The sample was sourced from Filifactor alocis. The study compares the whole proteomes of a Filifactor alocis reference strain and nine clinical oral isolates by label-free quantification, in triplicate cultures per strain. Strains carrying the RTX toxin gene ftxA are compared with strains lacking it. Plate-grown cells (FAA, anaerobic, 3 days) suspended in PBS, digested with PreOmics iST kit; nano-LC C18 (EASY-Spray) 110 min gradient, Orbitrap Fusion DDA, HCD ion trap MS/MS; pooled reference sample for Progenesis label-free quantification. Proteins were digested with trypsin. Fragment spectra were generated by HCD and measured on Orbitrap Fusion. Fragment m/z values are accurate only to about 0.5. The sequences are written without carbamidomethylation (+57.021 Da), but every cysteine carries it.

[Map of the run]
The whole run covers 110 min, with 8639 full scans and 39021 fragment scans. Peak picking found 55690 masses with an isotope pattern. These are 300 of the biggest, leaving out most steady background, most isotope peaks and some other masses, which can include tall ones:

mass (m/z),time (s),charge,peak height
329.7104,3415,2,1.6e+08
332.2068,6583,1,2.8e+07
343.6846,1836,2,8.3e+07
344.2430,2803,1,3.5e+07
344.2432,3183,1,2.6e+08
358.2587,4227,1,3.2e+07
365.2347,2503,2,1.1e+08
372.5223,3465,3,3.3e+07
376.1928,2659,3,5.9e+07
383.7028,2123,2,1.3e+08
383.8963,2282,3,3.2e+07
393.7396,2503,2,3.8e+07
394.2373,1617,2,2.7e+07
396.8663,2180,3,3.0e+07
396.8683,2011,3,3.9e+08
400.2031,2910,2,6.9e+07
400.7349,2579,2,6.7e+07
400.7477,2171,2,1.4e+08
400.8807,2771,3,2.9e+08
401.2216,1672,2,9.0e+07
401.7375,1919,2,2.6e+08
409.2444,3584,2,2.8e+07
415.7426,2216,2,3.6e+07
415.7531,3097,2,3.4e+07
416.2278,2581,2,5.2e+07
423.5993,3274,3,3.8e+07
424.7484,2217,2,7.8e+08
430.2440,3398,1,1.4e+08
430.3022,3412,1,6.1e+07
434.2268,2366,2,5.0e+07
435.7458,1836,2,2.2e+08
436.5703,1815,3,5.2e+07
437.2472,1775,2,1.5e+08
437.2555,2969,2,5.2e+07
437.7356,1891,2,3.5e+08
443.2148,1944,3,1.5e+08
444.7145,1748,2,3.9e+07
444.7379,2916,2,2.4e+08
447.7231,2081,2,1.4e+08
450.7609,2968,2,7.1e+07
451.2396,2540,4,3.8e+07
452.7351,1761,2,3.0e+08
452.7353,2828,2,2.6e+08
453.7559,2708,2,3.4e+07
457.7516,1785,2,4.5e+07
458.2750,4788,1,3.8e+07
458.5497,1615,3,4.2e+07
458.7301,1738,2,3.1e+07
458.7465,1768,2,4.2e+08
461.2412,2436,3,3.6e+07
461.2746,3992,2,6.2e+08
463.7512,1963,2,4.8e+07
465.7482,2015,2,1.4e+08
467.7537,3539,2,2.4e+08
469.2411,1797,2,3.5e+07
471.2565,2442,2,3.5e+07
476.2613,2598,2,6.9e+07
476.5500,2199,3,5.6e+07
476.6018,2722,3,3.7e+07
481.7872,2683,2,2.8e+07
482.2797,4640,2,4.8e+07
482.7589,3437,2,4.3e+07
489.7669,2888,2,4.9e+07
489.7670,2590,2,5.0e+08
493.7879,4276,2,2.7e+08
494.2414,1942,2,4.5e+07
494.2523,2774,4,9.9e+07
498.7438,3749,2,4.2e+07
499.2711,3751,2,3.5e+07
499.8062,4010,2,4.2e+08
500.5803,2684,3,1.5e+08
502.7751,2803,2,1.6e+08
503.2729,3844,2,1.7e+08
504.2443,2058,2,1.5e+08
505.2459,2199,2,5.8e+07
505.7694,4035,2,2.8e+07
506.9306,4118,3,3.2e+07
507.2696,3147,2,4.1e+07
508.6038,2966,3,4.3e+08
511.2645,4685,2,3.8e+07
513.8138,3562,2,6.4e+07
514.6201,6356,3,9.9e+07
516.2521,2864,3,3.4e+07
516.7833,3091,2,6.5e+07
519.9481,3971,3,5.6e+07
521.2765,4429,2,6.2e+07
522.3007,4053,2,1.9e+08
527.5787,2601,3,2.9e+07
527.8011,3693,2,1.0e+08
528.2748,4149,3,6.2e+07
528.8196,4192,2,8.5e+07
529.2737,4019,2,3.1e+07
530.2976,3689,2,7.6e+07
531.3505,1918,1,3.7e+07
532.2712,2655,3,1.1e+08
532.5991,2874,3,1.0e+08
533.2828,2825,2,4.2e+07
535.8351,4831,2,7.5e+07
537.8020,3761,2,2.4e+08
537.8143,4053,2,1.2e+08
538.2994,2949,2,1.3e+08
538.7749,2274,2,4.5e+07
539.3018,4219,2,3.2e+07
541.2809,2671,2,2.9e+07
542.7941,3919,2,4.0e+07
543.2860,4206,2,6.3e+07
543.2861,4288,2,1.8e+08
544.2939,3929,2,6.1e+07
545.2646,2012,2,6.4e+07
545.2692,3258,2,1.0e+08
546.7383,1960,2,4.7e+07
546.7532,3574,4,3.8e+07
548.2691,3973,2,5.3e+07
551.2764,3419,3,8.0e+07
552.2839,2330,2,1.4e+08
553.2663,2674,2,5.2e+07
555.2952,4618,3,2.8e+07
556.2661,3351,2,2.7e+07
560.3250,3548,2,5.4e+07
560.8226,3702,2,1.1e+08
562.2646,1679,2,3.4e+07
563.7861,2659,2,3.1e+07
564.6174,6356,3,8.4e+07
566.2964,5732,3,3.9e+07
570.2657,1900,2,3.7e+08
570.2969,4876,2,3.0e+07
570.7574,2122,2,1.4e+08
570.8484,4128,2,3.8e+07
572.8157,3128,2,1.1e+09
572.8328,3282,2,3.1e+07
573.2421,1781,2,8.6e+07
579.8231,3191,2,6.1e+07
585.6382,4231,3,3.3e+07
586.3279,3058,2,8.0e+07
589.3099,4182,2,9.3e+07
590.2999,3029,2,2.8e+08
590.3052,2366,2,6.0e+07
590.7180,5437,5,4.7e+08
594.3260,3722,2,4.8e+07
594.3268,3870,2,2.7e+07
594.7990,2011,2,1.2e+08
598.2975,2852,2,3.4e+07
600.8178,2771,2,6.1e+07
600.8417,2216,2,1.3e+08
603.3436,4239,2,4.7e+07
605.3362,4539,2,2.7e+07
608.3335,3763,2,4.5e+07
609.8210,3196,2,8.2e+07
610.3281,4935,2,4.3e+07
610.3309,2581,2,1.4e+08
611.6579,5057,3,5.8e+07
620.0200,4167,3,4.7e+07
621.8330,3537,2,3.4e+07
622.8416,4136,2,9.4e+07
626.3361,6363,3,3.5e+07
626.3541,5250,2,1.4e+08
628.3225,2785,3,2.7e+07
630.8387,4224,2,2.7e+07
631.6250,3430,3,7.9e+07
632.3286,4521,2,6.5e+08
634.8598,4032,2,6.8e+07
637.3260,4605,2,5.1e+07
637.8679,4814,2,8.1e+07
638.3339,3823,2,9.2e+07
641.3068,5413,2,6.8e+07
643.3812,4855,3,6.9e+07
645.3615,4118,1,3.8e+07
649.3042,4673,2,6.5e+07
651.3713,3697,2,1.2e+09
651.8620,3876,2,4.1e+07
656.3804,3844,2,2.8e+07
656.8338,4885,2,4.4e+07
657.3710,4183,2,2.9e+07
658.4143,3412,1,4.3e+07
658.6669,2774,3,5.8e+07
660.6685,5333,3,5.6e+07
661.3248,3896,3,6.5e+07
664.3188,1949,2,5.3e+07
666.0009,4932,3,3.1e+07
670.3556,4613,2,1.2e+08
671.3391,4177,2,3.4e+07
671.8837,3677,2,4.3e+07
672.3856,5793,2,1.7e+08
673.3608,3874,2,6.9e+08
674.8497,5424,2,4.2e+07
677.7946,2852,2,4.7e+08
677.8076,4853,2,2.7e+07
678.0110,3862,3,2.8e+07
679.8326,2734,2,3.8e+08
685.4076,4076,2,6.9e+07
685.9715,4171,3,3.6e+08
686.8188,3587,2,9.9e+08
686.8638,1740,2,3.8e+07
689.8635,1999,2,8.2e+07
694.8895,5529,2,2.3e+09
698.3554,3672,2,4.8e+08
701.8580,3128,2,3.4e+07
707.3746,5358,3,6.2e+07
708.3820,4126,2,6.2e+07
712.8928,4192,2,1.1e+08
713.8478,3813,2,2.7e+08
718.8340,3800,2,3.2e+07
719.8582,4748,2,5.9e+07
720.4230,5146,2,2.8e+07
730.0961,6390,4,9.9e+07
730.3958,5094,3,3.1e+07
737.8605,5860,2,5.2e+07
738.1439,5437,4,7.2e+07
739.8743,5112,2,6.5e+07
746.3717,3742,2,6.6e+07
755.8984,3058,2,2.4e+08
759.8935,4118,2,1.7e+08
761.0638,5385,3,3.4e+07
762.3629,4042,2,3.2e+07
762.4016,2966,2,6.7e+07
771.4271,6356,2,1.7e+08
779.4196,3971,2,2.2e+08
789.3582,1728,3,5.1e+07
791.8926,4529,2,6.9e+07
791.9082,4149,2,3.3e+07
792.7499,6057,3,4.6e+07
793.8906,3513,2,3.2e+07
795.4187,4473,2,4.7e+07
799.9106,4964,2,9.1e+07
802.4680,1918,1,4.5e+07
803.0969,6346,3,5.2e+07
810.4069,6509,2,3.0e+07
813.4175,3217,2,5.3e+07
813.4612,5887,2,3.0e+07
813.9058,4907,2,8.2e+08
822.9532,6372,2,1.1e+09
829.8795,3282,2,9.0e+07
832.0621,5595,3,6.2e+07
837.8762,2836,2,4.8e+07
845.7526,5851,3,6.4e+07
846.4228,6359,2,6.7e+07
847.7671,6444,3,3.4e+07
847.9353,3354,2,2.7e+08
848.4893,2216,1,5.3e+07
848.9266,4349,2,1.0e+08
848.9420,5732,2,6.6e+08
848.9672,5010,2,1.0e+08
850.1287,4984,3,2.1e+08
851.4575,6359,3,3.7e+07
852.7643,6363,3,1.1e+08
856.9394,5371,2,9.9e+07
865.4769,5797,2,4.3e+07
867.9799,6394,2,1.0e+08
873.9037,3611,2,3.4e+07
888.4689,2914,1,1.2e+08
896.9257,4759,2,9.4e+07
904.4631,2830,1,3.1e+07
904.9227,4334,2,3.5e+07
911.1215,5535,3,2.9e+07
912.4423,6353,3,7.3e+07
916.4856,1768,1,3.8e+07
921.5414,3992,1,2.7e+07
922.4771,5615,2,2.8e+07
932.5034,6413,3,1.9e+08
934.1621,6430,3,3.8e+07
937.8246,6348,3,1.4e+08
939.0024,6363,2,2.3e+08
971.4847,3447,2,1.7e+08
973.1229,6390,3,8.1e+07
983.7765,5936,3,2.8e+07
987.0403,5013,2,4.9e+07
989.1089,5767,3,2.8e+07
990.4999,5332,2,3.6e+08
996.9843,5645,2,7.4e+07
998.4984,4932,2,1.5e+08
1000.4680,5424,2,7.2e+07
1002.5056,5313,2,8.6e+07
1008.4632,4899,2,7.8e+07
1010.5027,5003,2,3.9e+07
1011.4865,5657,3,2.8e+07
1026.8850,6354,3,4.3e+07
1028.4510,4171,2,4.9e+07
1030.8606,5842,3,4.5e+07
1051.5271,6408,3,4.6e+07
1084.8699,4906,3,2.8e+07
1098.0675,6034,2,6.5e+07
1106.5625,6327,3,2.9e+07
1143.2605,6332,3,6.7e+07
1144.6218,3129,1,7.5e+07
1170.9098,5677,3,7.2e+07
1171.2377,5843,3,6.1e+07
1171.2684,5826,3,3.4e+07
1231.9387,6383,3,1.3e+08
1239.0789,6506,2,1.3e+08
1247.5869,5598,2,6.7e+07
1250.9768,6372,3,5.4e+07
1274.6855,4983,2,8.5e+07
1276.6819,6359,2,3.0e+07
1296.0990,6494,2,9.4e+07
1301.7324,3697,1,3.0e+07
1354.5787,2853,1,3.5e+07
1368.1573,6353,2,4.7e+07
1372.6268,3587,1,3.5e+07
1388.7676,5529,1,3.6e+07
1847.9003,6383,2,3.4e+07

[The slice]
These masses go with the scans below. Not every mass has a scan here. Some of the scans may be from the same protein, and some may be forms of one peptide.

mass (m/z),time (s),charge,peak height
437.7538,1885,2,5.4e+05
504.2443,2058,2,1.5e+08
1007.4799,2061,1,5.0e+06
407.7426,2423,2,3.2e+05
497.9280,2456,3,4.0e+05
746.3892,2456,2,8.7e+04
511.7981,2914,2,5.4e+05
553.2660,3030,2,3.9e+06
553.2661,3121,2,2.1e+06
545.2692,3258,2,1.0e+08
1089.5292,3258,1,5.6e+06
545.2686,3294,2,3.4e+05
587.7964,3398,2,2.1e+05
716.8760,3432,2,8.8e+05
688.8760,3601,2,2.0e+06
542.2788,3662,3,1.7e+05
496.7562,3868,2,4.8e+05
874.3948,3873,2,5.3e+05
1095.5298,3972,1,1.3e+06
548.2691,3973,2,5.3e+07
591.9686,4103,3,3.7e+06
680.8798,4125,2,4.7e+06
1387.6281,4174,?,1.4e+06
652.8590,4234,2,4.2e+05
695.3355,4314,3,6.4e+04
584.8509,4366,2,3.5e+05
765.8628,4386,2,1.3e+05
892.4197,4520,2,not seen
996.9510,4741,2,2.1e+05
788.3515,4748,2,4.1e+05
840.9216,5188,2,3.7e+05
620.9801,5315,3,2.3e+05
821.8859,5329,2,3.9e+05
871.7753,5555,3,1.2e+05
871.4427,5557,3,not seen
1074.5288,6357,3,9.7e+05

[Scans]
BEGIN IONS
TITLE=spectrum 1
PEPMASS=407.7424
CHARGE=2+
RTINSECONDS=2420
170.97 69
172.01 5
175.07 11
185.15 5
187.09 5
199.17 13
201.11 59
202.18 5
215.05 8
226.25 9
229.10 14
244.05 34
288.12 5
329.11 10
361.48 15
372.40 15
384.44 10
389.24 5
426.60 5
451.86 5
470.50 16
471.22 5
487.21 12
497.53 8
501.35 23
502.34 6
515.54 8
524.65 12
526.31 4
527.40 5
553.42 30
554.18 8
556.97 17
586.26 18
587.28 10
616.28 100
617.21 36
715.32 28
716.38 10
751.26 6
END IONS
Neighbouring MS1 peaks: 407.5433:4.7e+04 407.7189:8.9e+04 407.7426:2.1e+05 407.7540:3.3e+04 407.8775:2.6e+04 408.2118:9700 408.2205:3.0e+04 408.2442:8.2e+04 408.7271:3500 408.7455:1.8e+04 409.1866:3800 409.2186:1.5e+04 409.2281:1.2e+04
Explained peaks: y1 = 175.07, y2 = 288.12, y4 = 501.35, y5 = 616.28, y6 = 715.32, b2 = 199.17, b5 = 527.40, a2 = 170.97, y4 isotope = 502.34, y5 isotope = 617.21, y6 isotope = 716.38
Match: VVDVNIR
Estimated confidence: very strong
Source protein: Stage 0 sporulation protein A homolog (HMPREF0389_00383, D6GS27)

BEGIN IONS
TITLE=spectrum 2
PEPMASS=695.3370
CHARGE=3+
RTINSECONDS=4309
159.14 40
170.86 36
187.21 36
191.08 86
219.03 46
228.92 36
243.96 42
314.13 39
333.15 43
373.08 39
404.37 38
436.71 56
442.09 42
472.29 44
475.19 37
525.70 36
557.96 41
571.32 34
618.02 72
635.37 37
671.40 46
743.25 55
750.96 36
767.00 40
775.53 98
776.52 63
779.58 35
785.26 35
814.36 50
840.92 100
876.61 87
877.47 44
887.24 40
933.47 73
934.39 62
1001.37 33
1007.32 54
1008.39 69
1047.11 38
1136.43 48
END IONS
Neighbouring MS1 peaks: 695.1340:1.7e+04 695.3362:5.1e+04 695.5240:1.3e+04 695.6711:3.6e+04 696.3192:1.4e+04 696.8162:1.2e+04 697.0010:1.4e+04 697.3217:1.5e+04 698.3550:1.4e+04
Explained peaks: y3 = 373.08, y4 = 472.29, y10 2+ = 618.02, y12 2+ = 775.53, y13 2+ = 840.92, y14 2+ = 876.61, y15 2+ = 933.47, b2 = 219.03, b3 = 333.15, b8 2+ = 475.19, a2 = 191.08, y8 or y16 2+ = 1007.32, immonium W = 159.14
Match: AFNAMWEVKEQYDVTPR
Estimated confidence: very strong
Source protein: Glutamate dehydrogenase (gluD, D6GU59)

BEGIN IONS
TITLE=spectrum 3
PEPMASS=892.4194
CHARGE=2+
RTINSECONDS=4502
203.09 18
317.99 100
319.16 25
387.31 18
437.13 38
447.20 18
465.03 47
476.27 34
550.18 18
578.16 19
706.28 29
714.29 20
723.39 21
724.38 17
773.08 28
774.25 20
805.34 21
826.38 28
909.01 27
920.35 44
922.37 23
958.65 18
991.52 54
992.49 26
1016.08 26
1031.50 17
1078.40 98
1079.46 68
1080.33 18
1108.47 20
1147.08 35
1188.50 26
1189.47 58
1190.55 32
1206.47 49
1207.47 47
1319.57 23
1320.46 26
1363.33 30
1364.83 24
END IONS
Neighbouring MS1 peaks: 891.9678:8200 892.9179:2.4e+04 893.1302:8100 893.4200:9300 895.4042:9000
Explained peaks: y4 = 476.27, y7 = 805.34, y8 = 920.35, y9 = 991.52, y10 = 1078.40, y11 = 1206.47, y12 = 1319.57, b2 = 203.09, b3 = 317.99, b4 = 465.03, b5 = 578.16, y11-H2O = 1188.50, y11-NH3 = 1189.47, b4-H2O = 447.20, a5 = 550.18, y6 or b6 = 706.28, y9 isotope = 992.49, y10 isotope = 1079.46, y11-NH3 isotope = 1190.55
Match: SDDFLQSADVTESELK
Estimated confidence: very strong
Source protein: Cytochrome C biogenesis protein transmembrane region (HMPREF0389_01454, D6GTL6)

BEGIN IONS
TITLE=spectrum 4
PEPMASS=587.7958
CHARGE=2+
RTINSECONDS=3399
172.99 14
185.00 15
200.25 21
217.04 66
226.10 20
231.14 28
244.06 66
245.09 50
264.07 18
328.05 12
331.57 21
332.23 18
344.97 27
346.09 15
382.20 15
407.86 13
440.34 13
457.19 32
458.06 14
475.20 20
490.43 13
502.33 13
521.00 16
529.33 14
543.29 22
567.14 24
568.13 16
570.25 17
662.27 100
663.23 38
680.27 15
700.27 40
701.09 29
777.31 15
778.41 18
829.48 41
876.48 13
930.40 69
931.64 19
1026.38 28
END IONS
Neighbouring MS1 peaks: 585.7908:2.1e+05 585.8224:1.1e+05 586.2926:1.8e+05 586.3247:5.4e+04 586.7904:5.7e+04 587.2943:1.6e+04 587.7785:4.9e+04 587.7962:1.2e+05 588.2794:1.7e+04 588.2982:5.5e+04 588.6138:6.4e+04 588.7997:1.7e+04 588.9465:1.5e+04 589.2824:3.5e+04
Explained peaks: y2 = 244.06, y3 = 344.97, y6 = 700.27, y7 = 829.48, y8 = 930.40, b4 = 475.20, y2-H2O = 226.10, y4-H2O = 440.34, b4-H2O = 457.19, a2 = 217.04, b3-H2O or y3-NH3 = 328.05, b5-H2O or y5-NH3 = 570.25
Match: DETEIELTPK
Estimated confidence: very strong
Source protein: Stage 0 sporulation protein A homolog (HMPREF0389_00383, D6GS27)

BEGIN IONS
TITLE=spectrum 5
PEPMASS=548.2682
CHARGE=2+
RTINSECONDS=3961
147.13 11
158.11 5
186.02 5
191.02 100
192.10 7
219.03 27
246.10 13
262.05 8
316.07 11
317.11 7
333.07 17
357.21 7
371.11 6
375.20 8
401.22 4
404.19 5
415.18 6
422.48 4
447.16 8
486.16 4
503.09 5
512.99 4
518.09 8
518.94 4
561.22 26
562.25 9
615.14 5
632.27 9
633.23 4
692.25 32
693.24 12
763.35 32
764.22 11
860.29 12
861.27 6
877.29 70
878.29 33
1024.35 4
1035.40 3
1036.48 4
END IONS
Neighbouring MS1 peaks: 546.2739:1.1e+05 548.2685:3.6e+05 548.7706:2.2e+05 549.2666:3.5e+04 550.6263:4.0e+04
Explained peaks: y1 = 147.13, y2 = 246.10, y3 = 375.20, y4 = 561.22, y5 = 692.25, y6 = 763.35, y7 = 877.29, y8 = 1024.35, b2 = 219.03, b3 = 333.07, b4 = 404.19, y3-H2O = 357.21, y7-NH3 = 860.29, b3-NH3 = 316.07, b5-NH3 = 518.09, a2 = 191.02, y4 isotope = 562.25, y5 isotope = 693.24, y6 isotope = 764.22, y7-NH3 isotope = 861.27, y7 isotope = 878.29
Match: AFNAMWEVK
Estimated confidence: very strong
Source protein: Glutamate dehydrogenase (gluD, D6GU59)

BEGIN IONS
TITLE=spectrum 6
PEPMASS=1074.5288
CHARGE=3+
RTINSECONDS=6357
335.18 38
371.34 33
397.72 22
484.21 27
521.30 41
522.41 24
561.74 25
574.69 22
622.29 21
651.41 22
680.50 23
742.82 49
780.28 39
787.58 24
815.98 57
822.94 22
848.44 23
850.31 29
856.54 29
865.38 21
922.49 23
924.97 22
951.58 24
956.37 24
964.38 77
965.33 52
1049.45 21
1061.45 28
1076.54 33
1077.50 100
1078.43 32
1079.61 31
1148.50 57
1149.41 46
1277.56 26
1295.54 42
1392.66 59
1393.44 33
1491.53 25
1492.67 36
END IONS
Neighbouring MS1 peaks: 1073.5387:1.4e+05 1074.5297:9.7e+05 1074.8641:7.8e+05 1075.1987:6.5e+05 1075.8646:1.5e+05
Explained peaks: y3 = 335.18, y4 = 521.30, y7 = 850.31, y8 = 964.38, y9 = 1077.50, y11 = 1277.56, y12 = 1392.66, y13 = 1491.53, b5 = 484.21, b9 = 922.49, b11 = 1148.50, b11 2+ = 574.69, b12 = 1295.54, b14 2+ = 787.58, b15 2+ = 815.98, b16 2+ = 865.38, b16-H2O 2+ = 856.54, y28-H2O 3+ or y28-NH3 3+ = 1049.45, y8 isotope = 965.33, y9 isotope = 1078.43, b11 isotope = 1149.41
Match: GTVLLVSHDPEFYDGVVDSILNAEEWSTK isolated at M+1
Estimated confidence: very strong
Source protein: ABC transporter, ATP-binding protein (HMPREF0389_00069, D6GR65)

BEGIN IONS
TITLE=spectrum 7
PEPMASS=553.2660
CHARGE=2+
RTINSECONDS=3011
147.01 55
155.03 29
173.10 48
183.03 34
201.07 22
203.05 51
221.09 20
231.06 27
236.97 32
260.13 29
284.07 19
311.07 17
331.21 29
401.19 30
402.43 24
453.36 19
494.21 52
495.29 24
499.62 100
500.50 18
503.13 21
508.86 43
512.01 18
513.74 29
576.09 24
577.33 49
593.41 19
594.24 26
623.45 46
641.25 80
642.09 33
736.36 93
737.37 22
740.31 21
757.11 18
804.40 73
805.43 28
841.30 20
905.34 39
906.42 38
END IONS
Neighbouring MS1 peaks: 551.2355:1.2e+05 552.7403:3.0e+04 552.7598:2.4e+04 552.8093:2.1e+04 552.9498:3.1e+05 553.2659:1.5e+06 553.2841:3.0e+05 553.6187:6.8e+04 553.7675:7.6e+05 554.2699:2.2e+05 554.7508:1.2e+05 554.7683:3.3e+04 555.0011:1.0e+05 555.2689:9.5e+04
Explained peaks: y1 = 147.01, y2 = 260.13, y3 = 331.21, y4 = 494.21, y5 = 641.25, y6 = 804.40, y7 = 905.34, y7 2+ = 453.36, b2 = 201.07, b2-H2O = 183.03, b3-H2O = 284.07, b5-H2O = 594.24, a2 = 173.10, y5 isotope = 642.09, y6 isotope = 805.43
Match: EATYM[+15.9949]YAIK
Estimated confidence: very strong
Source protein: Glutamate dehydrogenase (gluD, D6GU59)

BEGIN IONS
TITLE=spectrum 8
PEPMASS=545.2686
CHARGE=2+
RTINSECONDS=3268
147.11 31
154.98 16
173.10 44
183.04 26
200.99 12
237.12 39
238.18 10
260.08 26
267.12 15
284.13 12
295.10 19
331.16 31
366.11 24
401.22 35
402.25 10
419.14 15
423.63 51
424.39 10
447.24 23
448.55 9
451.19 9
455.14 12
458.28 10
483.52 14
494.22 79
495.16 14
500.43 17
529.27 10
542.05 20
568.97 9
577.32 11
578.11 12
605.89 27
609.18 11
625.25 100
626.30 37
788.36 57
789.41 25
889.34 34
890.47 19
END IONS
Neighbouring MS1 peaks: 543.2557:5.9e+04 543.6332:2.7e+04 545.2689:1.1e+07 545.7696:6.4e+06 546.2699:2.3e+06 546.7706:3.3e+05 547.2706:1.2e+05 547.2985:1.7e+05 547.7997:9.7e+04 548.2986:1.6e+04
Compared with scan 7, the neutral mass is about 15.99 Da lighter. Recurring here: scan 7's b2, y1, y2, y3 and y4. Moved by the same mass: scan 7's y5 to 625.25, y6 to 788.36, y7 to 889.34.
Explained peaks: y1 = 147.11, y2 = 260.08, y3 = 331.16, y4 = 494.22, y5 = 625.25, y6 = 788.36, y7 = 889.34, b2 = 200.99, b2-H2O = 183.04, b3-H2O = 284.13, b5-H2O = 578.11, a2 = 173.10, y4 isotope = 495.16, y5 isotope = 626.30, y6 isotope = 789.41, y7 isotope = 890.47
Match: EATYMYAIK
Estimated confidence: very strong
Source protein: Glutamate dehydrogenase (gluD, D6GU59)

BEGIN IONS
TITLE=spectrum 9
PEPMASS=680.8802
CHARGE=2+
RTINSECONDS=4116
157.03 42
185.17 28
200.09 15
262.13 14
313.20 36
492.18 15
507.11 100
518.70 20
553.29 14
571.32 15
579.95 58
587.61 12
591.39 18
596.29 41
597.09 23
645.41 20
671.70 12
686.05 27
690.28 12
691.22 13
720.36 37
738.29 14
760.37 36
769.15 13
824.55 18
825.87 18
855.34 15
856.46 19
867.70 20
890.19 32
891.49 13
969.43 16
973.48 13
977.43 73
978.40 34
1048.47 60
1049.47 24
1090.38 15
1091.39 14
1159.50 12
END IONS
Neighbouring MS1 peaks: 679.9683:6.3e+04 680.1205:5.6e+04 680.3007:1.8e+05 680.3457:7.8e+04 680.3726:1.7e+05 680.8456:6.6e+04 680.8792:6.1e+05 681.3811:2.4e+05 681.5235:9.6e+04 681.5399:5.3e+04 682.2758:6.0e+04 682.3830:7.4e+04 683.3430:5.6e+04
Explained peaks: y4 = 492.18, y5 = 591.39, y6 = 720.36, y8 = 890.19, y9 = 977.43, y10 = 1048.47, y12 2+ = 645.41, b2 = 185.17, b3 = 313.20, y11-NH3 = 1159.50, y11-H2O 2+ = 579.95, a2 = 157.03, precursor-H2O 2+ = 671.70, y9 isotope = 978.40, y10 isotope = 1049.47
Match: ALQASGLEVTMIK
Estimated confidence: very strong
Source protein: Small ribosomal subunit protein uS11 (rpsK, D6GQ46)

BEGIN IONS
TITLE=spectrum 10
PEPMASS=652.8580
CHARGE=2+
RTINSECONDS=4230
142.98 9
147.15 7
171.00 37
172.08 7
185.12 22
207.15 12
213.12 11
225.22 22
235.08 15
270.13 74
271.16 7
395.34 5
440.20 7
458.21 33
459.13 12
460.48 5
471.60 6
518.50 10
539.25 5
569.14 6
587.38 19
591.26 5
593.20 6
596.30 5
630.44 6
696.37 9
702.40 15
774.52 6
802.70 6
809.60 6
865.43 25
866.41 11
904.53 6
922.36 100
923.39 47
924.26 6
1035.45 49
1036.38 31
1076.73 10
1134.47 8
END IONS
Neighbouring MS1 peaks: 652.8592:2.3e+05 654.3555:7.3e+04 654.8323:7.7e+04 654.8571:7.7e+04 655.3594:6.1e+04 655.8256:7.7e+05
Explained peaks: y1 = 147.15, y4 = 458.21, y5 = 587.38, y6 = 702.40, y7 = 865.43, y8 = 922.36, y9 = 1035.45, y9 2+ = 518.50, y10 = 1134.47, b2 = 171.00, b3 = 270.13, a2 = 142.98, y4 isotope = 459.13, y7 isotope = 866.41, y8 isotope = 923.39, y9 isotope = 1036.38
Match: GLVLGYDEPLTK
Estimated confidence: very strong
Source protein: ABC transporter, ATP-binding protein (HMPREF0389_00069, D6GR65)

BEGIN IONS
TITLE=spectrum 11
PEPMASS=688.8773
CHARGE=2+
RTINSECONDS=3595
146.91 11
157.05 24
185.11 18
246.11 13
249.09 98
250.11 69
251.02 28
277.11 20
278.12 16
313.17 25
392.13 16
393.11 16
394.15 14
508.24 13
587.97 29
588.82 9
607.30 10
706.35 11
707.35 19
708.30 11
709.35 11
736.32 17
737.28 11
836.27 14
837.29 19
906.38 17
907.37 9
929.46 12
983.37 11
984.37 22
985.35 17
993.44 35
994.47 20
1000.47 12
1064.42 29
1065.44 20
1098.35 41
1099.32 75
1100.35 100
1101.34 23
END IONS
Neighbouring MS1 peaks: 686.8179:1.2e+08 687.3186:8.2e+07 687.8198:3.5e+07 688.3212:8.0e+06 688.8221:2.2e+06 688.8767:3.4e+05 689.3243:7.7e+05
Against scan 9, the neutral mass is about 15.99 Da heavier. Shared peaks include scan 9's b2 and b3. Moved by the same mass: scan 9's y4 to 508.24, y5 to 607.30, y6 to 736.32, y8 to 906.38, y9 to 993.44.
Explained peaks: y1 = 146.91, y4 = 508.24, y5 = 607.30, y6 = 736.32, y8 = 906.38, y9 = 993.44, y10 = 1064.42, b2 = 185.11, b3 = 313.17, a2 = 157.05, y8 isotope = 907.37, y9 isotope = 994.47, y10 isotope = 1065.44
Match: ALQASGLEVTM[+15.9949]IK
Estimated confidence: very strong
Source protein: Small ribosomal subunit protein uS11 (rpsK, D6GQ46)

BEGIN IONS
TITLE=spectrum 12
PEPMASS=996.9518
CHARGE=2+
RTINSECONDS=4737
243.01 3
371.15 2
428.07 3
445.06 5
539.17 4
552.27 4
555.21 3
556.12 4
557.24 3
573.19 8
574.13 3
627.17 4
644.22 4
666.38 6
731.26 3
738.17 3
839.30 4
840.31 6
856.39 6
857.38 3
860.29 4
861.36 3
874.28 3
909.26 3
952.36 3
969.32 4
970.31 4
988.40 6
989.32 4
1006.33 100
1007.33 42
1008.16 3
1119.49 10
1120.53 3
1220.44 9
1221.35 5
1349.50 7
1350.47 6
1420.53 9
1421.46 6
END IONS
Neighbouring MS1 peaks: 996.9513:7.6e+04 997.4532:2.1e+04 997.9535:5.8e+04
Explained peaks: y4 = 552.27, y5 = 666.38, y7 = 909.26, y8 = 1006.33, y9 = 1119.49, y10 = 1220.44, y11 = 1349.50, y12 = 1420.53, b4 = 445.06, b5 = 573.19, b6 = 644.22, b8 = 874.28, b4-NH3 = 428.07, b5-H2O = 555.21, b5-NH3 = 556.12, b6-NH3 = 627.17, b8-H2O = 856.39, b9-H2O = 969.32, b5 isotope = 574.13, y8 isotope = 1007.33, y9 isotope = 1120.53, y10 isotope = 1221.35, y11 isotope = 1350.47, y12 isotope = 1421.46
Match: DSNQQAETIPGWNFEEK
Estimated confidence: very strong
Source protein: Cytochrome C biogenesis protein transmembrane region (HMPREF0389_01454, D6GTL6)

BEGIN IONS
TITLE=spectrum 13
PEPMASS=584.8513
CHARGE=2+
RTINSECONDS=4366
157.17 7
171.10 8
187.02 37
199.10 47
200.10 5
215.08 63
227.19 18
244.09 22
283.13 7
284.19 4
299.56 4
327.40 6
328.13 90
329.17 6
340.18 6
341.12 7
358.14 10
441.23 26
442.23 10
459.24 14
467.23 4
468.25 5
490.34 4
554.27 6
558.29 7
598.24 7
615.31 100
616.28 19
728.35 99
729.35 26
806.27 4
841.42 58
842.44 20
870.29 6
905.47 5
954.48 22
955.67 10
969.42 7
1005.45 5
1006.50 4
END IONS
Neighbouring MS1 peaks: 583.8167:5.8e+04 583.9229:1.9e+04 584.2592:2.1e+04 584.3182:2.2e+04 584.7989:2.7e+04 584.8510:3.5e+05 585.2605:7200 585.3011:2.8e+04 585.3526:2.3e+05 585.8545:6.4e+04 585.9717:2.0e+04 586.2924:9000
Explained peaks: y2 = 244.09, y3 = 358.14, y4 = 459.24, y5 = 558.29, y6 = 615.31, y7 = 728.35, y8 = 841.42, y9 = 954.48, b2 = 215.08, b3 = 328.13, b4 = 441.23, b5 = 554.27, y3-H2O = 340.18, y3-NH3 = 341.12, y6-NH3 = 598.24, b10-NH3 = 1005.45, a2 = 187.02, b4 isotope = 442.23, y6 isotope = 616.28, y7 isotope = 729.35, y8 isotope = 842.44, y9 isotope = 955.67, b10-NH3 isotope = 1006.50
Match: DVIILGVTNPK
Estimated confidence: very strong
Source protein: Cytochrome C biogenesis protein transmembrane region (HMPREF0389_01454, D6GTL6)

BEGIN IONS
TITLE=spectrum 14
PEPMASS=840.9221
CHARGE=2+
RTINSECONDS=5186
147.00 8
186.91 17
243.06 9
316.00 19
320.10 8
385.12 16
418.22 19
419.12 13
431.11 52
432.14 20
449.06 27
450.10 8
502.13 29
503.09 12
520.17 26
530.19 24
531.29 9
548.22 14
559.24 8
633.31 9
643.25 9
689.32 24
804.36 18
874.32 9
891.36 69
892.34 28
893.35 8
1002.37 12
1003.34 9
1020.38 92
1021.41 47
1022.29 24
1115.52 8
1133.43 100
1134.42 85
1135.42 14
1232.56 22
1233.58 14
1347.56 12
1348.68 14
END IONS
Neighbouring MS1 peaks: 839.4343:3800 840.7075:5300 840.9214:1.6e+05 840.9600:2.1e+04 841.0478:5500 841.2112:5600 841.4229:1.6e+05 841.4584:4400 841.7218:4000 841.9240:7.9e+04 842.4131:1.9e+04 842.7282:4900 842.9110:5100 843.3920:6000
Explained peaks: y1 = 147.00, y4 = 418.22, y5 = 531.29, y7 = 689.32, y8 = 804.36, y9 = 891.36, y10 = 1020.38, y11 = 1133.43, y12 = 1232.56, y13 = 1347.56, b2 = 186.91, b4 = 449.06, b5 = 548.22, y2-NH3 = 243.06, y9-NH3 = 874.32, y10-H2O = 1002.37, y11-H2O = 1115.52, y11-NH3 2+ = 559.24, b3-H2O = 316.00, b4-H2O = 431.11, b5-H2O = 530.19, b6-H2O = 643.25, a5 = 520.17, a6 = 633.31, b4-H2O isotope = 432.14, b4 isotope = 450.10, y9 isotope = 892.34, y10-H2O isotope = 1003.34, y10 isotope = 1021.41, y11 isotope = 1134.42, y12 isotope = 1233.58
Match: EGFDVLESDTGLSAIK
Estimated confidence: very strong
Source protein: Stage 0 sporulation protein A homolog (HMPREF0389_00383, D6GS27)

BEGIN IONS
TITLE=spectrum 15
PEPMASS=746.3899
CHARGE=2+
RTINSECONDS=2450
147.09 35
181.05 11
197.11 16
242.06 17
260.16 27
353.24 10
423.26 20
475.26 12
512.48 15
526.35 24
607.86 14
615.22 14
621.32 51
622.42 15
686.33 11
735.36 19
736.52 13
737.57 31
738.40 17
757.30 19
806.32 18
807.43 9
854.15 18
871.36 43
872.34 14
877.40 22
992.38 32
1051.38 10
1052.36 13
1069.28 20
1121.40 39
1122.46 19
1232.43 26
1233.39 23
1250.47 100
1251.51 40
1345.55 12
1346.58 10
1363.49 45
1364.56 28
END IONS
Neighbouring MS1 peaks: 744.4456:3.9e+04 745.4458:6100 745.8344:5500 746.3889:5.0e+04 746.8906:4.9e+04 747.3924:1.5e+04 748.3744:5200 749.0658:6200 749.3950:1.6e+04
Explained peaks: y1 = 147.09, y2 = 260.16, y3 = 423.26, y5 = 621.32, y6 = 735.36, y7 = 806.32, y8 = 877.40, y9 = 992.38, y10 = 1121.40, y11 = 1250.47, y12 = 1363.49, b2 = 242.06, b5 = 615.22, b6 = 686.33, b7 = 757.30, b8 = 871.36, b10 = 1069.28, b11 = 1232.43, b12 = 1345.55, b3-H2O = 353.24, b10-H2O = 1051.38, b10-NH3 = 1052.36, precursor-H2O 2+ = 737.57, y5 isotope = 622.42, y7 isotope = 807.43, b8 isotope = 872.34, y10 isotope = 1122.46, b11 isotope = 1233.39, y11 isotope = 1251.51, y12 isotope = 1364.56
Match: KIEEDAANPTYLK
Estimated confidence: very strong
Source protein: Stage 0 sporulation protein A homolog (HMPREF0389_00383, D6GS27)

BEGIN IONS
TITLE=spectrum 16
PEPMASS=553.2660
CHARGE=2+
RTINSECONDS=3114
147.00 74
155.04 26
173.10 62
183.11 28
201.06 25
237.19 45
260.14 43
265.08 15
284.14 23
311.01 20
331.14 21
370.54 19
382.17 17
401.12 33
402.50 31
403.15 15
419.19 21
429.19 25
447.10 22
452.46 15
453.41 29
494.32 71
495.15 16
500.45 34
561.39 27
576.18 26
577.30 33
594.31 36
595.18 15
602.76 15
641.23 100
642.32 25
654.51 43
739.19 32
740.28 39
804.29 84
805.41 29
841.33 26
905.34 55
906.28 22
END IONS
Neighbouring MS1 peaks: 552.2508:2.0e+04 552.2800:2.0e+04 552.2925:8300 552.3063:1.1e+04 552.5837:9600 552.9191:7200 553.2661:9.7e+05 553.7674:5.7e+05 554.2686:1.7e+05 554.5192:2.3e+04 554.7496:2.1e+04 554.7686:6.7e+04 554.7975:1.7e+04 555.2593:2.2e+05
Same precursor as scan 7, but 2 min later. Recurring here: scan 7's y1, y2, y3, y4, y5, y6, y7 and y7 2+.
Explained peaks: y1 = 147.00, y2 = 260.14, y3 = 331.14, y4 = 494.32, y5 = 641.23, y6 = 804.29, y6 2+ = 402.50, y7 = 905.34, y7 2+ = 453.41, b2 = 201.06, b2-H2O = 183.11, b3-H2O = 284.14, b4-H2O = 447.10, a2 = 173.10, y4 isotope = 495.15, y5 isotope = 642.32, y6 isotope = 805.41, y7 isotope = 906.28
Match: EATYM[+15.9949]YAIK
Estimated confidence: very strong
Source protein: Glutamate dehydrogenase (gluD, D6GU59)

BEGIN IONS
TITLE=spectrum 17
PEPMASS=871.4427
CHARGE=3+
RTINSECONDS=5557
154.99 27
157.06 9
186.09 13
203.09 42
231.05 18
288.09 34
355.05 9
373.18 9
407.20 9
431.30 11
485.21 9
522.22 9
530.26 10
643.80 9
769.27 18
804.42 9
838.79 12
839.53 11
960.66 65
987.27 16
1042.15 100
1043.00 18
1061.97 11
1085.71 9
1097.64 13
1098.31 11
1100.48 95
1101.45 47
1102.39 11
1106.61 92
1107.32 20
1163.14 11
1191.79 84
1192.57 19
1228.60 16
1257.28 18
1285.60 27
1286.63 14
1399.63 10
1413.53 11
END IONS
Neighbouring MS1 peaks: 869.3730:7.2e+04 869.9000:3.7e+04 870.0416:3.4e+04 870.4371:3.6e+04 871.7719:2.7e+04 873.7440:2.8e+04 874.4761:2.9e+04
Explained peaks: y7 = 769.27, y10 = 1100.48, y11 = 1228.60, y12 = 1285.60, y12 2+ = 643.80, y15 2+ = 838.79, y18 2+ = 960.66, y19 2+ = 1042.15, y20 2+ = 1106.61, y21 2+ = 1163.14, y22 2+ = 1191.79, y23 2+ = 1257.28, b2 = 231.05, b3 = 288.09, b5 = 530.26, y1-H2O = 157.06, y20-H2O 2+ = 1097.64, b20-H2O 2+ = 1061.97, a2 = 203.09, a4 = 373.18, y10 isotope = 1101.45, y12 isotope = 1286.63
Match: VMGLEYGADDYIGKPFSPAELIAR
Estimated confidence: strong
Source protein: Stage 0 sporulation protein A homolog (HMPREF0389_00383, D6GS27)

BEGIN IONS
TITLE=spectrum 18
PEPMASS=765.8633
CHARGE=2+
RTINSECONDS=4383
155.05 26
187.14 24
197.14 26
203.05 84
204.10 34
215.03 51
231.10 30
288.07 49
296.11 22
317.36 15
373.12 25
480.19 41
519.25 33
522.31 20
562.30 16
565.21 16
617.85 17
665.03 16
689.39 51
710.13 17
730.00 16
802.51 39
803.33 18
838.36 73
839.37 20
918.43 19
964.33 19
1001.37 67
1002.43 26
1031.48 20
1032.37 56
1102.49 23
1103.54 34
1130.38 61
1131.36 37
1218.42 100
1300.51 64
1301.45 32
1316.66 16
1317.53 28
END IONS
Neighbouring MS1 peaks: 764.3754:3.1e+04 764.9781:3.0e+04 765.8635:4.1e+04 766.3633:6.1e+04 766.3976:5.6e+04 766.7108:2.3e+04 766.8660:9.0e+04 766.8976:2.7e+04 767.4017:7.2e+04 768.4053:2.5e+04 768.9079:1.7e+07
Relative to scan 17, this peptide measures about 1081.59 Da lighter. The peaks in common include scan 17's b2 and b3. Moved by the same mass: scan 17's y12 to 204.10 (y2 here).
Explained peaks: y2 = 204.10, y4 = 480.19, y6 = 710.13, y8 = 838.36, y9 = 1001.37, y10 = 1130.38, y12 = 1300.51, b2 = 231.10, b3 = 288.07, b9-H2O = 918.43, a2 = 203.05, a4 = 373.12, y8 isotope = 839.37, y9 isotope = 1002.43, y10 isotope = 1131.36, y12 isotope = 1301.45
Match: VMGLEYGADDYIGK
Estimated confidence: very strong
Source protein: Stage 0 sporulation protein A homolog (HMPREF0389_00383, D6GS27)

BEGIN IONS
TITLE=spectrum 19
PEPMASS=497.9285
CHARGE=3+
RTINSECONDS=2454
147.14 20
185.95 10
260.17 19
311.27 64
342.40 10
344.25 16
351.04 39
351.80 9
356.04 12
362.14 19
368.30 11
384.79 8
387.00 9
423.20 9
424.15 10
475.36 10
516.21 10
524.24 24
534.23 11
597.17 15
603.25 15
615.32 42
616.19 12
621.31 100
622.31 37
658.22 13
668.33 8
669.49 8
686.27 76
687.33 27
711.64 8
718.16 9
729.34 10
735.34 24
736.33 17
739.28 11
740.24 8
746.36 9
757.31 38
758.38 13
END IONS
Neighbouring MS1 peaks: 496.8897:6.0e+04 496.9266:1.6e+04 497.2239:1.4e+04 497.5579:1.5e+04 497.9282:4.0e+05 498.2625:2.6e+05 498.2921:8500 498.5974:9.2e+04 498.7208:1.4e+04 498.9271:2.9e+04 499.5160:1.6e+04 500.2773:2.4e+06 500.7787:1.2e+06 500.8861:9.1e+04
The same neutral mass as scan 15, in a different charge state and at about the same time. The peaks in common include scan 15's b5, b6, b7, y1, y2, y3, y5 and y6.
Explained peaks: y1 = 147.14, y2 = 260.17, y3 = 423.20, y4 = 524.24, y5 = 621.31, y5 2+ = 311.27, y6 = 735.34, y6 2+ = 368.30, b5 = 615.32, b6 = 686.27, b7 = 757.31, y5-H2O = 603.25, b7-H2O = 739.28, b5 isotope = 616.19, y5 isotope = 622.31, b6 isotope = 687.33, b7 isotope = 758.38
Match: KIEEDAANPTYLK
Estimated confidence: very strong
Source protein: Stage 0 sporulation protein A homolog (HMPREF0389_00383, D6GS27)

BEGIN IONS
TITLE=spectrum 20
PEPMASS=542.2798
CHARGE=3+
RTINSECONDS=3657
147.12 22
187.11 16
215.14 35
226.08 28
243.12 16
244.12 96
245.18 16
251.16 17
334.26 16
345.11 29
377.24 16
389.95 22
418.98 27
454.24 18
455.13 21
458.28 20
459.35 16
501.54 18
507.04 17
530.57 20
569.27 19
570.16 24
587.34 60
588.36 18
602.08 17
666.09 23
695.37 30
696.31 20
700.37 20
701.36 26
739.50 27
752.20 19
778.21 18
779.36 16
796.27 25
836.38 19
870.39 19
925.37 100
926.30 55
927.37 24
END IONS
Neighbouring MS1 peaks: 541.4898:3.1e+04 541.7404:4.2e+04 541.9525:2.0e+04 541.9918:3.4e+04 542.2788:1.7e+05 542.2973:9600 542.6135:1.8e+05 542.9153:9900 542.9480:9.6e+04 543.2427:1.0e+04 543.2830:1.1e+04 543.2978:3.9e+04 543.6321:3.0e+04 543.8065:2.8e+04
Compared with scan 4, the neutral mass is about 450.24 Da heavier. Recurring here: that scan's y2, y3 and y6. Moved by the same mass: scan 4's b4 to 925.37 (b7 here).
Explained peaks: y1 = 147.12, y2 = 244.12, y3 = 345.11, y4 = 458.28, y5 = 587.34, y6 = 700.37, y9 2+ = 530.57, y11 2+ = 666.09, y12 2+ = 739.50, b5 = 695.37, b6 = 796.27, b7 = 925.37, y5-H2O = 569.27, b7-H2O 2+ = 454.24, y2-H2O or b3 2+ = 226.08, y5 isotope = 588.36, b7 isotope = 926.30
Match: FFRDETEIELTPK
Estimated confidence: very strong
Source protein: Stage 0 sporulation protein A homolog (HMPREF0389_00383, D6GS27)

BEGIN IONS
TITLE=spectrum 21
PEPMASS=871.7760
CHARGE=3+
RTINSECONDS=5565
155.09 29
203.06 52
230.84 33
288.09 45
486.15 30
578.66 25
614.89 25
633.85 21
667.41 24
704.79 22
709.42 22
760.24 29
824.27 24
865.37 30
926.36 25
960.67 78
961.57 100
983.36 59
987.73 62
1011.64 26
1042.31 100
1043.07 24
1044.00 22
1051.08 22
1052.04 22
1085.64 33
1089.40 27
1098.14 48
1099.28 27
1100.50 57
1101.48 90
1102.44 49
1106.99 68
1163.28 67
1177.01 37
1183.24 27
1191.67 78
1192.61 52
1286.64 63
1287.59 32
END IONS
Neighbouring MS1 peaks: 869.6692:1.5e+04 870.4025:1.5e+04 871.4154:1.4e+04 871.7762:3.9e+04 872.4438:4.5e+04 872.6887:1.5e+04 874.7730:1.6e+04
Explained peaks: y10 = 1100.50, y11 2+ = 614.89, y18 2+ = 960.67, y19 2+ = 1042.31, y20 2+ = 1106.99, y21 2+ = 1163.28, y22 2+ = 1191.67, b2 = 230.84, b3 = 288.09, a2 = 203.06, precursor-H2O 3+ = 865.37
Match: VMGLEYGADDYIGKPFSPAELIAR isolated at M+1
Estimated confidence: strong
Source protein: Stage 0 sporulation protein A homolog (HMPREF0389_00383, D6GS27)

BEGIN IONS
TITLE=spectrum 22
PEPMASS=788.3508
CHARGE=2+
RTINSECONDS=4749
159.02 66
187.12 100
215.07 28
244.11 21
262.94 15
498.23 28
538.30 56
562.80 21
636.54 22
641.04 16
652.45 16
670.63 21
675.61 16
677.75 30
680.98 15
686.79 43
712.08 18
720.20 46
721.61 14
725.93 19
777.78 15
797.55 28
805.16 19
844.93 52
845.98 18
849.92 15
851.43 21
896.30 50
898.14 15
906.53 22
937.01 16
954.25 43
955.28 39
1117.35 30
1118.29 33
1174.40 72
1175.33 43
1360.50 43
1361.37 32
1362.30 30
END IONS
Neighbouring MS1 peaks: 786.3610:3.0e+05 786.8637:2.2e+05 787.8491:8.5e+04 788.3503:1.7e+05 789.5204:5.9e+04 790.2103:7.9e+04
Explained peaks: y2 = 262.94, y7 = 954.25, y8 = 1117.35, y9 = 1174.40, y10 = 1360.50, y10 2+ = 680.98, b2 = 215.07, a2 = 187.12, immonium W = 159.02, y9 isotope = 1175.33, y10 isotope = 1361.37
Match: TIWGYGYRWEDE isolated at M+1
Estimated confidence: strong
Source protein: Stage 0 sporulation protein A homolog (HMPREF0389_00383, D6GS27)

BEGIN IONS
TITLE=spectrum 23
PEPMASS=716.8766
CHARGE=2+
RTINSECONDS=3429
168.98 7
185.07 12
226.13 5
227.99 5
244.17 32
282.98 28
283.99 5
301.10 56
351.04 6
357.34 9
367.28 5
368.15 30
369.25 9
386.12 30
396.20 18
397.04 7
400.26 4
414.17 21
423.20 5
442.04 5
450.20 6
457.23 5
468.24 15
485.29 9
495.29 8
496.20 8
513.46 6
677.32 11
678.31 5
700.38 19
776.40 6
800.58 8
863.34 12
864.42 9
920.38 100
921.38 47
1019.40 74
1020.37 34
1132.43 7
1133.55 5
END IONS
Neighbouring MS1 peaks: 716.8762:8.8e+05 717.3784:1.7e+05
Explained peaks: y2 = 244.17, y3 = 357.34, y5 = 485.29, y7 = 700.38, y8 = 863.34, y9 = 920.38, y10 = 1019.40, b3 = 301.10, b4 = 414.17, y2-H2O = 226.13, y5-NH3 = 468.24, y8-H2O 2+ = 423.20, b2-H2O = 168.98, b3-H2O = 282.98, b4-H2O = 396.20, b5-H2O = 495.29, a4 = 386.12, y9 isotope = 921.38, y10 isotope = 1020.37
Match: EGNIVGYSQGALPK
Estimated confidence: very strong
Source protein: Cytochrome C biogenesis protein transmembrane region (HMPREF0389_01454, D6GTL6)

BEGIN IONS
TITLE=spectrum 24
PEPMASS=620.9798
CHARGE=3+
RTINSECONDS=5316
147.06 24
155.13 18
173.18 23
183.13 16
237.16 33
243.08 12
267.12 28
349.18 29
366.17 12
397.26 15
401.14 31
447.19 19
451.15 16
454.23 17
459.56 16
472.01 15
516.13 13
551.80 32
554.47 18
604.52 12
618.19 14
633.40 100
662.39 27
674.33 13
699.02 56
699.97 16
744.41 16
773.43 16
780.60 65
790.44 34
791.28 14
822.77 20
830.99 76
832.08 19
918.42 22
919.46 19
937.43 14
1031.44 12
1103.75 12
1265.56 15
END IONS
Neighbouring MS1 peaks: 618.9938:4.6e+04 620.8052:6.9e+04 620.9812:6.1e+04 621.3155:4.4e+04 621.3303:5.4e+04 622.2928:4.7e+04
Against scan 8, the neutral mass is about 771.39 Da heavier. The peaks in common include scan 8's y1. Moved by the same mass: scan 8's y2 to 1031.44 (y9 here), y4 to 1265.56 (y11 here).
Explained peaks: y1 = 147.06, y3 = 349.18, y6 = 662.39, y7 = 790.44, y8 = 918.42, y9 = 1031.44, y9 2+ = 516.13, y10 2+ = 551.80, y11 = 1265.56, y11 2+ = 633.40, y12 2+ = 699.02, y13 2+ = 780.60, y14 2+ = 830.99, y14 3+ = 554.47, y7-NH3 = 773.43, b2-H2O = 183.13, b4-H2O = 447.19, a2 = 173.18, y7 isotope = 791.28
Match: EATYMYAIKQIAEAMK
Estimated confidence: very strong
Source protein: Glutamate dehydrogenase (gluD, D6GU59)

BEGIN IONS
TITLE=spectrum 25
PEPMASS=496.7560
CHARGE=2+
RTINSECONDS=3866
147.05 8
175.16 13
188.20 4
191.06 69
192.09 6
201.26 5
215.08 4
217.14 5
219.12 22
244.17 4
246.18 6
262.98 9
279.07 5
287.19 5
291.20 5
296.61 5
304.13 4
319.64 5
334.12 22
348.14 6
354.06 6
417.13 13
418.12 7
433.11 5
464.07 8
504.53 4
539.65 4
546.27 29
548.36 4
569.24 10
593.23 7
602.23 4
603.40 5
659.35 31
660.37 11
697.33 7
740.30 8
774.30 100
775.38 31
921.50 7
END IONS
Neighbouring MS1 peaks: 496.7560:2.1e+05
Explained peaks: y1 = 175.16, y2 = 304.13, y3 = 417.13, y4 = 546.27, y5 = 659.35, y6 = 774.30, y7 = 921.50, b2 = 219.12, b3 = 334.12, y2-NH3 = 287.19, a2 = 191.06, a5 = 548.36, y5 isotope = 660.37, y6 isotope = 775.38
Match: AFDLEIER
Estimated confidence: very strong
Source protein: ABC transporter, ATP-binding protein (HMPREF0389_00069, D6GR65)

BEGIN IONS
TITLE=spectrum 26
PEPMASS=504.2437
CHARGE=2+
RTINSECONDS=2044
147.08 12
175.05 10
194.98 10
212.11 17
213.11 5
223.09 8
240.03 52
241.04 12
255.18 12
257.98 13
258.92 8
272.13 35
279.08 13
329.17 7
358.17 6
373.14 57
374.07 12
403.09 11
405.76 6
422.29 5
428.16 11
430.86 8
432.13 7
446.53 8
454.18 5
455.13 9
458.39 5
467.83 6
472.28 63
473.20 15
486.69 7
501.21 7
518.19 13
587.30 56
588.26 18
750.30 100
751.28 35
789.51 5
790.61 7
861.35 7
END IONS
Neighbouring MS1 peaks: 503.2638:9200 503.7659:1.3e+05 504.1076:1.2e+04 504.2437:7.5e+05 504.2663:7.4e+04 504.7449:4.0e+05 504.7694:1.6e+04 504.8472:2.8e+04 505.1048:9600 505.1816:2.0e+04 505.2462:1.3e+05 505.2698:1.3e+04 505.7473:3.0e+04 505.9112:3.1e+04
Explained peaks: y1 = 175.05, y2 = 272.13, y3 = 373.14, y4 = 472.28, y5 = 587.30, y6 = 750.30, b2 = 257.98, y4-H2O = 454.18, y4-NH3 = 455.13, y7-NH3 = 861.35, y7-H2O 2+ = 430.86, b2-H2O = 240.03, b3-H2O = 403.09, b4-H2O = 518.19, y3 isotope = 374.07, y4 isotope = 473.20, y5 isotope = 588.26, y6 isotope = 751.28
Match: EQYDVTPR
Estimated confidence: very strong
Source protein: Glutamate dehydrogenase (gluD, D6GU59)

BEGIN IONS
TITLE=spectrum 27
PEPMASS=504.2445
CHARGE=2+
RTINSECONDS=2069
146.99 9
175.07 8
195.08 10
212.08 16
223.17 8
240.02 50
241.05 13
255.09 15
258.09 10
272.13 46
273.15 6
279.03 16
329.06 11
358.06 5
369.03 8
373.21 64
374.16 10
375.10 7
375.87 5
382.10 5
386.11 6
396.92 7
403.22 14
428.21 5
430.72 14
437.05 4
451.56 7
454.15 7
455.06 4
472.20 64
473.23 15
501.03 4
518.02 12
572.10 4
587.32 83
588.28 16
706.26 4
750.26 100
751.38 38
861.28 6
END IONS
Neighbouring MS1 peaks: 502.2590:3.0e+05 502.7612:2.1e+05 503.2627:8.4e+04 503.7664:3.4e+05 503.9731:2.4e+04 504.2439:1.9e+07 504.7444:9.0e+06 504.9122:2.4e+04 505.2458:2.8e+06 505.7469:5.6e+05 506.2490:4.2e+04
The same precursor as scan 26 and at about the same time. The peaks in common include scan 26's b2, y1, y2, y3, y4, y5 and y6.
Explained peaks: y1 = 175.07, y2 = 272.13, y3 = 373.21, y4 = 472.20, y5 = 587.32, y6 = 750.26, b2 = 258.09, y2-NH3 = 255.09, y4-H2O = 454.15, y7-NH3 = 861.28, y7-H2O 2+ = 430.72, b2-H2O = 240.02, b3-H2O = 403.22, y3 isotope = 374.16, y4 isotope = 473.23, y5 isotope = 588.28, y6 isotope = 751.38
Match: EQYDVTPR
Estimated confidence: very strong
Source protein: Glutamate dehydrogenase (gluD, D6GU59)

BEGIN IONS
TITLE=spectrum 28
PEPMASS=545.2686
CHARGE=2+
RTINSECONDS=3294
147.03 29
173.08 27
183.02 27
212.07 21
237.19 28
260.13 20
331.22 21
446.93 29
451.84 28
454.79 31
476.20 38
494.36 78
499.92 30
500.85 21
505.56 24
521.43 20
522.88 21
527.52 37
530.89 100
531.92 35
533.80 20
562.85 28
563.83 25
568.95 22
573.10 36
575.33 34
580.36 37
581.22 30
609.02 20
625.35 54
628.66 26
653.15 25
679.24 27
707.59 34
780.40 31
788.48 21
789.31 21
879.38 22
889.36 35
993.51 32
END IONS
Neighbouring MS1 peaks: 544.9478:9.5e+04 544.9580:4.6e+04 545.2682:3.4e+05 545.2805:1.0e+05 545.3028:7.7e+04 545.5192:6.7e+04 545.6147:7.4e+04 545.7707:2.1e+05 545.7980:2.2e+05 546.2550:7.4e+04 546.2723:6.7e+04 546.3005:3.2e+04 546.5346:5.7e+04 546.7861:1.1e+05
Same precursor as scan 8 and at about the same time. Recurring here: that scan's y1, y2, y3, y4, y5, y6 and y7.
Explained peaks: y1 = 147.03, y2 = 260.13, y3 = 331.22, y4 = 494.36, y5 = 625.35, y6 = 788.48, y7 = 889.36, b2-H2O = 183.02, a2 = 173.08
Match: EATYMYAIK
Estimated confidence: very strong
Source protein: Glutamate dehydrogenase (gluD, D6GU59)

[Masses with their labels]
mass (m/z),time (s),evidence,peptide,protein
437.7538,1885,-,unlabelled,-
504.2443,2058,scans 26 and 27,EQYDVTPR,gluD
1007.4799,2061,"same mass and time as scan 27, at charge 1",EQYDVTPR,gluD
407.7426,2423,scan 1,VVDVNIR,Stage 0 sporulation protein A homolog (D6GS27)
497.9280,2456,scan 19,KIEEDAANPTYLK,Stage 0 sporulation protein A homolog (D6GS27)
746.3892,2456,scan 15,KIEEDAANPTYLK,Stage 0 sporulation protein A homolog (D6GS27)
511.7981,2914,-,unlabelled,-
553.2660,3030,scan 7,EATYM[+15.9949]YAIK,gluD
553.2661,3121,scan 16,EATYM[+15.9949]YAIK,gluD
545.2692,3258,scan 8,EATYMYAIK,gluD
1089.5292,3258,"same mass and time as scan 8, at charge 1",EATYMYAIK,gluD
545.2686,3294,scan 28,EATYMYAIK,gluD
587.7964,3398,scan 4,DETEIELTPK,Stage 0 sporulation protein A homolog (D6GS27)
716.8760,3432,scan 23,EGNIVGYSQGALPK,Cytochrome C biogenesis protein transmembrane region (D6GTL6)
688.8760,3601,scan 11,ALQASGLEVTM[+15.9949]IK,rpsK
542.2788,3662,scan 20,FFRDETEIELTPK,Stage 0 sporulation protein A homolog (D6GS27)
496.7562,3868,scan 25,AFDLEIER,"ABC transporter, ATP-binding protein (D6GR65)"
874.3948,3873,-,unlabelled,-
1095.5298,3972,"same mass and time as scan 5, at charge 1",AFNAMWEVK,gluD
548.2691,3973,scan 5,AFNAMWEVK,gluD
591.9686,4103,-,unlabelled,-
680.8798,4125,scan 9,ALQASGLEVTMIK,rpsK
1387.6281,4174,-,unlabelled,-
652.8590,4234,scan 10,GLVLGYDEPLTK,"ABC transporter, ATP-binding protein (D6GR65)"
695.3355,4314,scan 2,AFNAMWEVKEQYDVTPR,gluD
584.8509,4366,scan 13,DVIILGVTNPK,Cytochrome C biogenesis protein transmembrane region (D6GTL6)
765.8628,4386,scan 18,VMGLEYGADDYIGK,Stage 0 sporulation protein A homolog (D6GS27)
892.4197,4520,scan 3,SDDFLQSADVTESELK,Cytochrome C biogenesis protein transmembrane region (D6GTL6)
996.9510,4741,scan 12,DSNQQAETIPGWNFEEK,Cytochrome C biogenesis protein transmembrane region (D6GTL6)
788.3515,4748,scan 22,TIWGYGYRWEDE isolated at M+1,Stage 0 sporulation protein A homolog (D6GS27)
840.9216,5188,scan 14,EGFDVLESDTGLSAIK,Stage 0 sporulation protein A homolog (D6GS27)
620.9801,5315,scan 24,EATYMYAIKQIAEAMK,gluD
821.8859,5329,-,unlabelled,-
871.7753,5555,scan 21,VMGLEYGADDYIGKPFSPAELIAR isolated at M+1,Stage 0 sporulation protein A homolog (D6GS27)
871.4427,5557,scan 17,VMGLEYGADDYIGKPFSPAELIAR,Stage 0 sporulation protein A homolog (D6GS27)
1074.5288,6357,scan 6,GTVLLVSHDPEFYDGVVDSILNAEEWSTK isolated at M+1,"ABC transporter, ATP-binding protein (D6GR65)"

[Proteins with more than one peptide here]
- Scans 1, 4, 14, 15, 17, 18, 19, 20, 21 and 22: 8 peptides of Stage 0 sporulation protein A homolog (HMPREF0389_00383, D6GS27). These scans cover residues 23-38, 89-112, 144-156, 192-198 and 203-227 of its 227 residues.
- Scans 2, 5, 7, 8, 16, 24, 26, 27 and 28: 5 peptides of Glutamate dehydrogenase (gluD, D6GU59). These scans cover residues 386-418 of its 423 residues.
- Scans 3, 12, 13 and 23: 4 peptides of Cytochrome C biogenesis protein transmembrane region (HMPREF0389_01454, D6GTL6). These scans cover residues 264-280, 329-355 and 393-406 of its 417 residues.
- Scans 6, 10 and 25: 3 peptides of ABC transporter, ATP-binding protein (HMPREF0389_00069, D6GR65). These scans cover residues 330-349 and 488-516 of its 518 residues.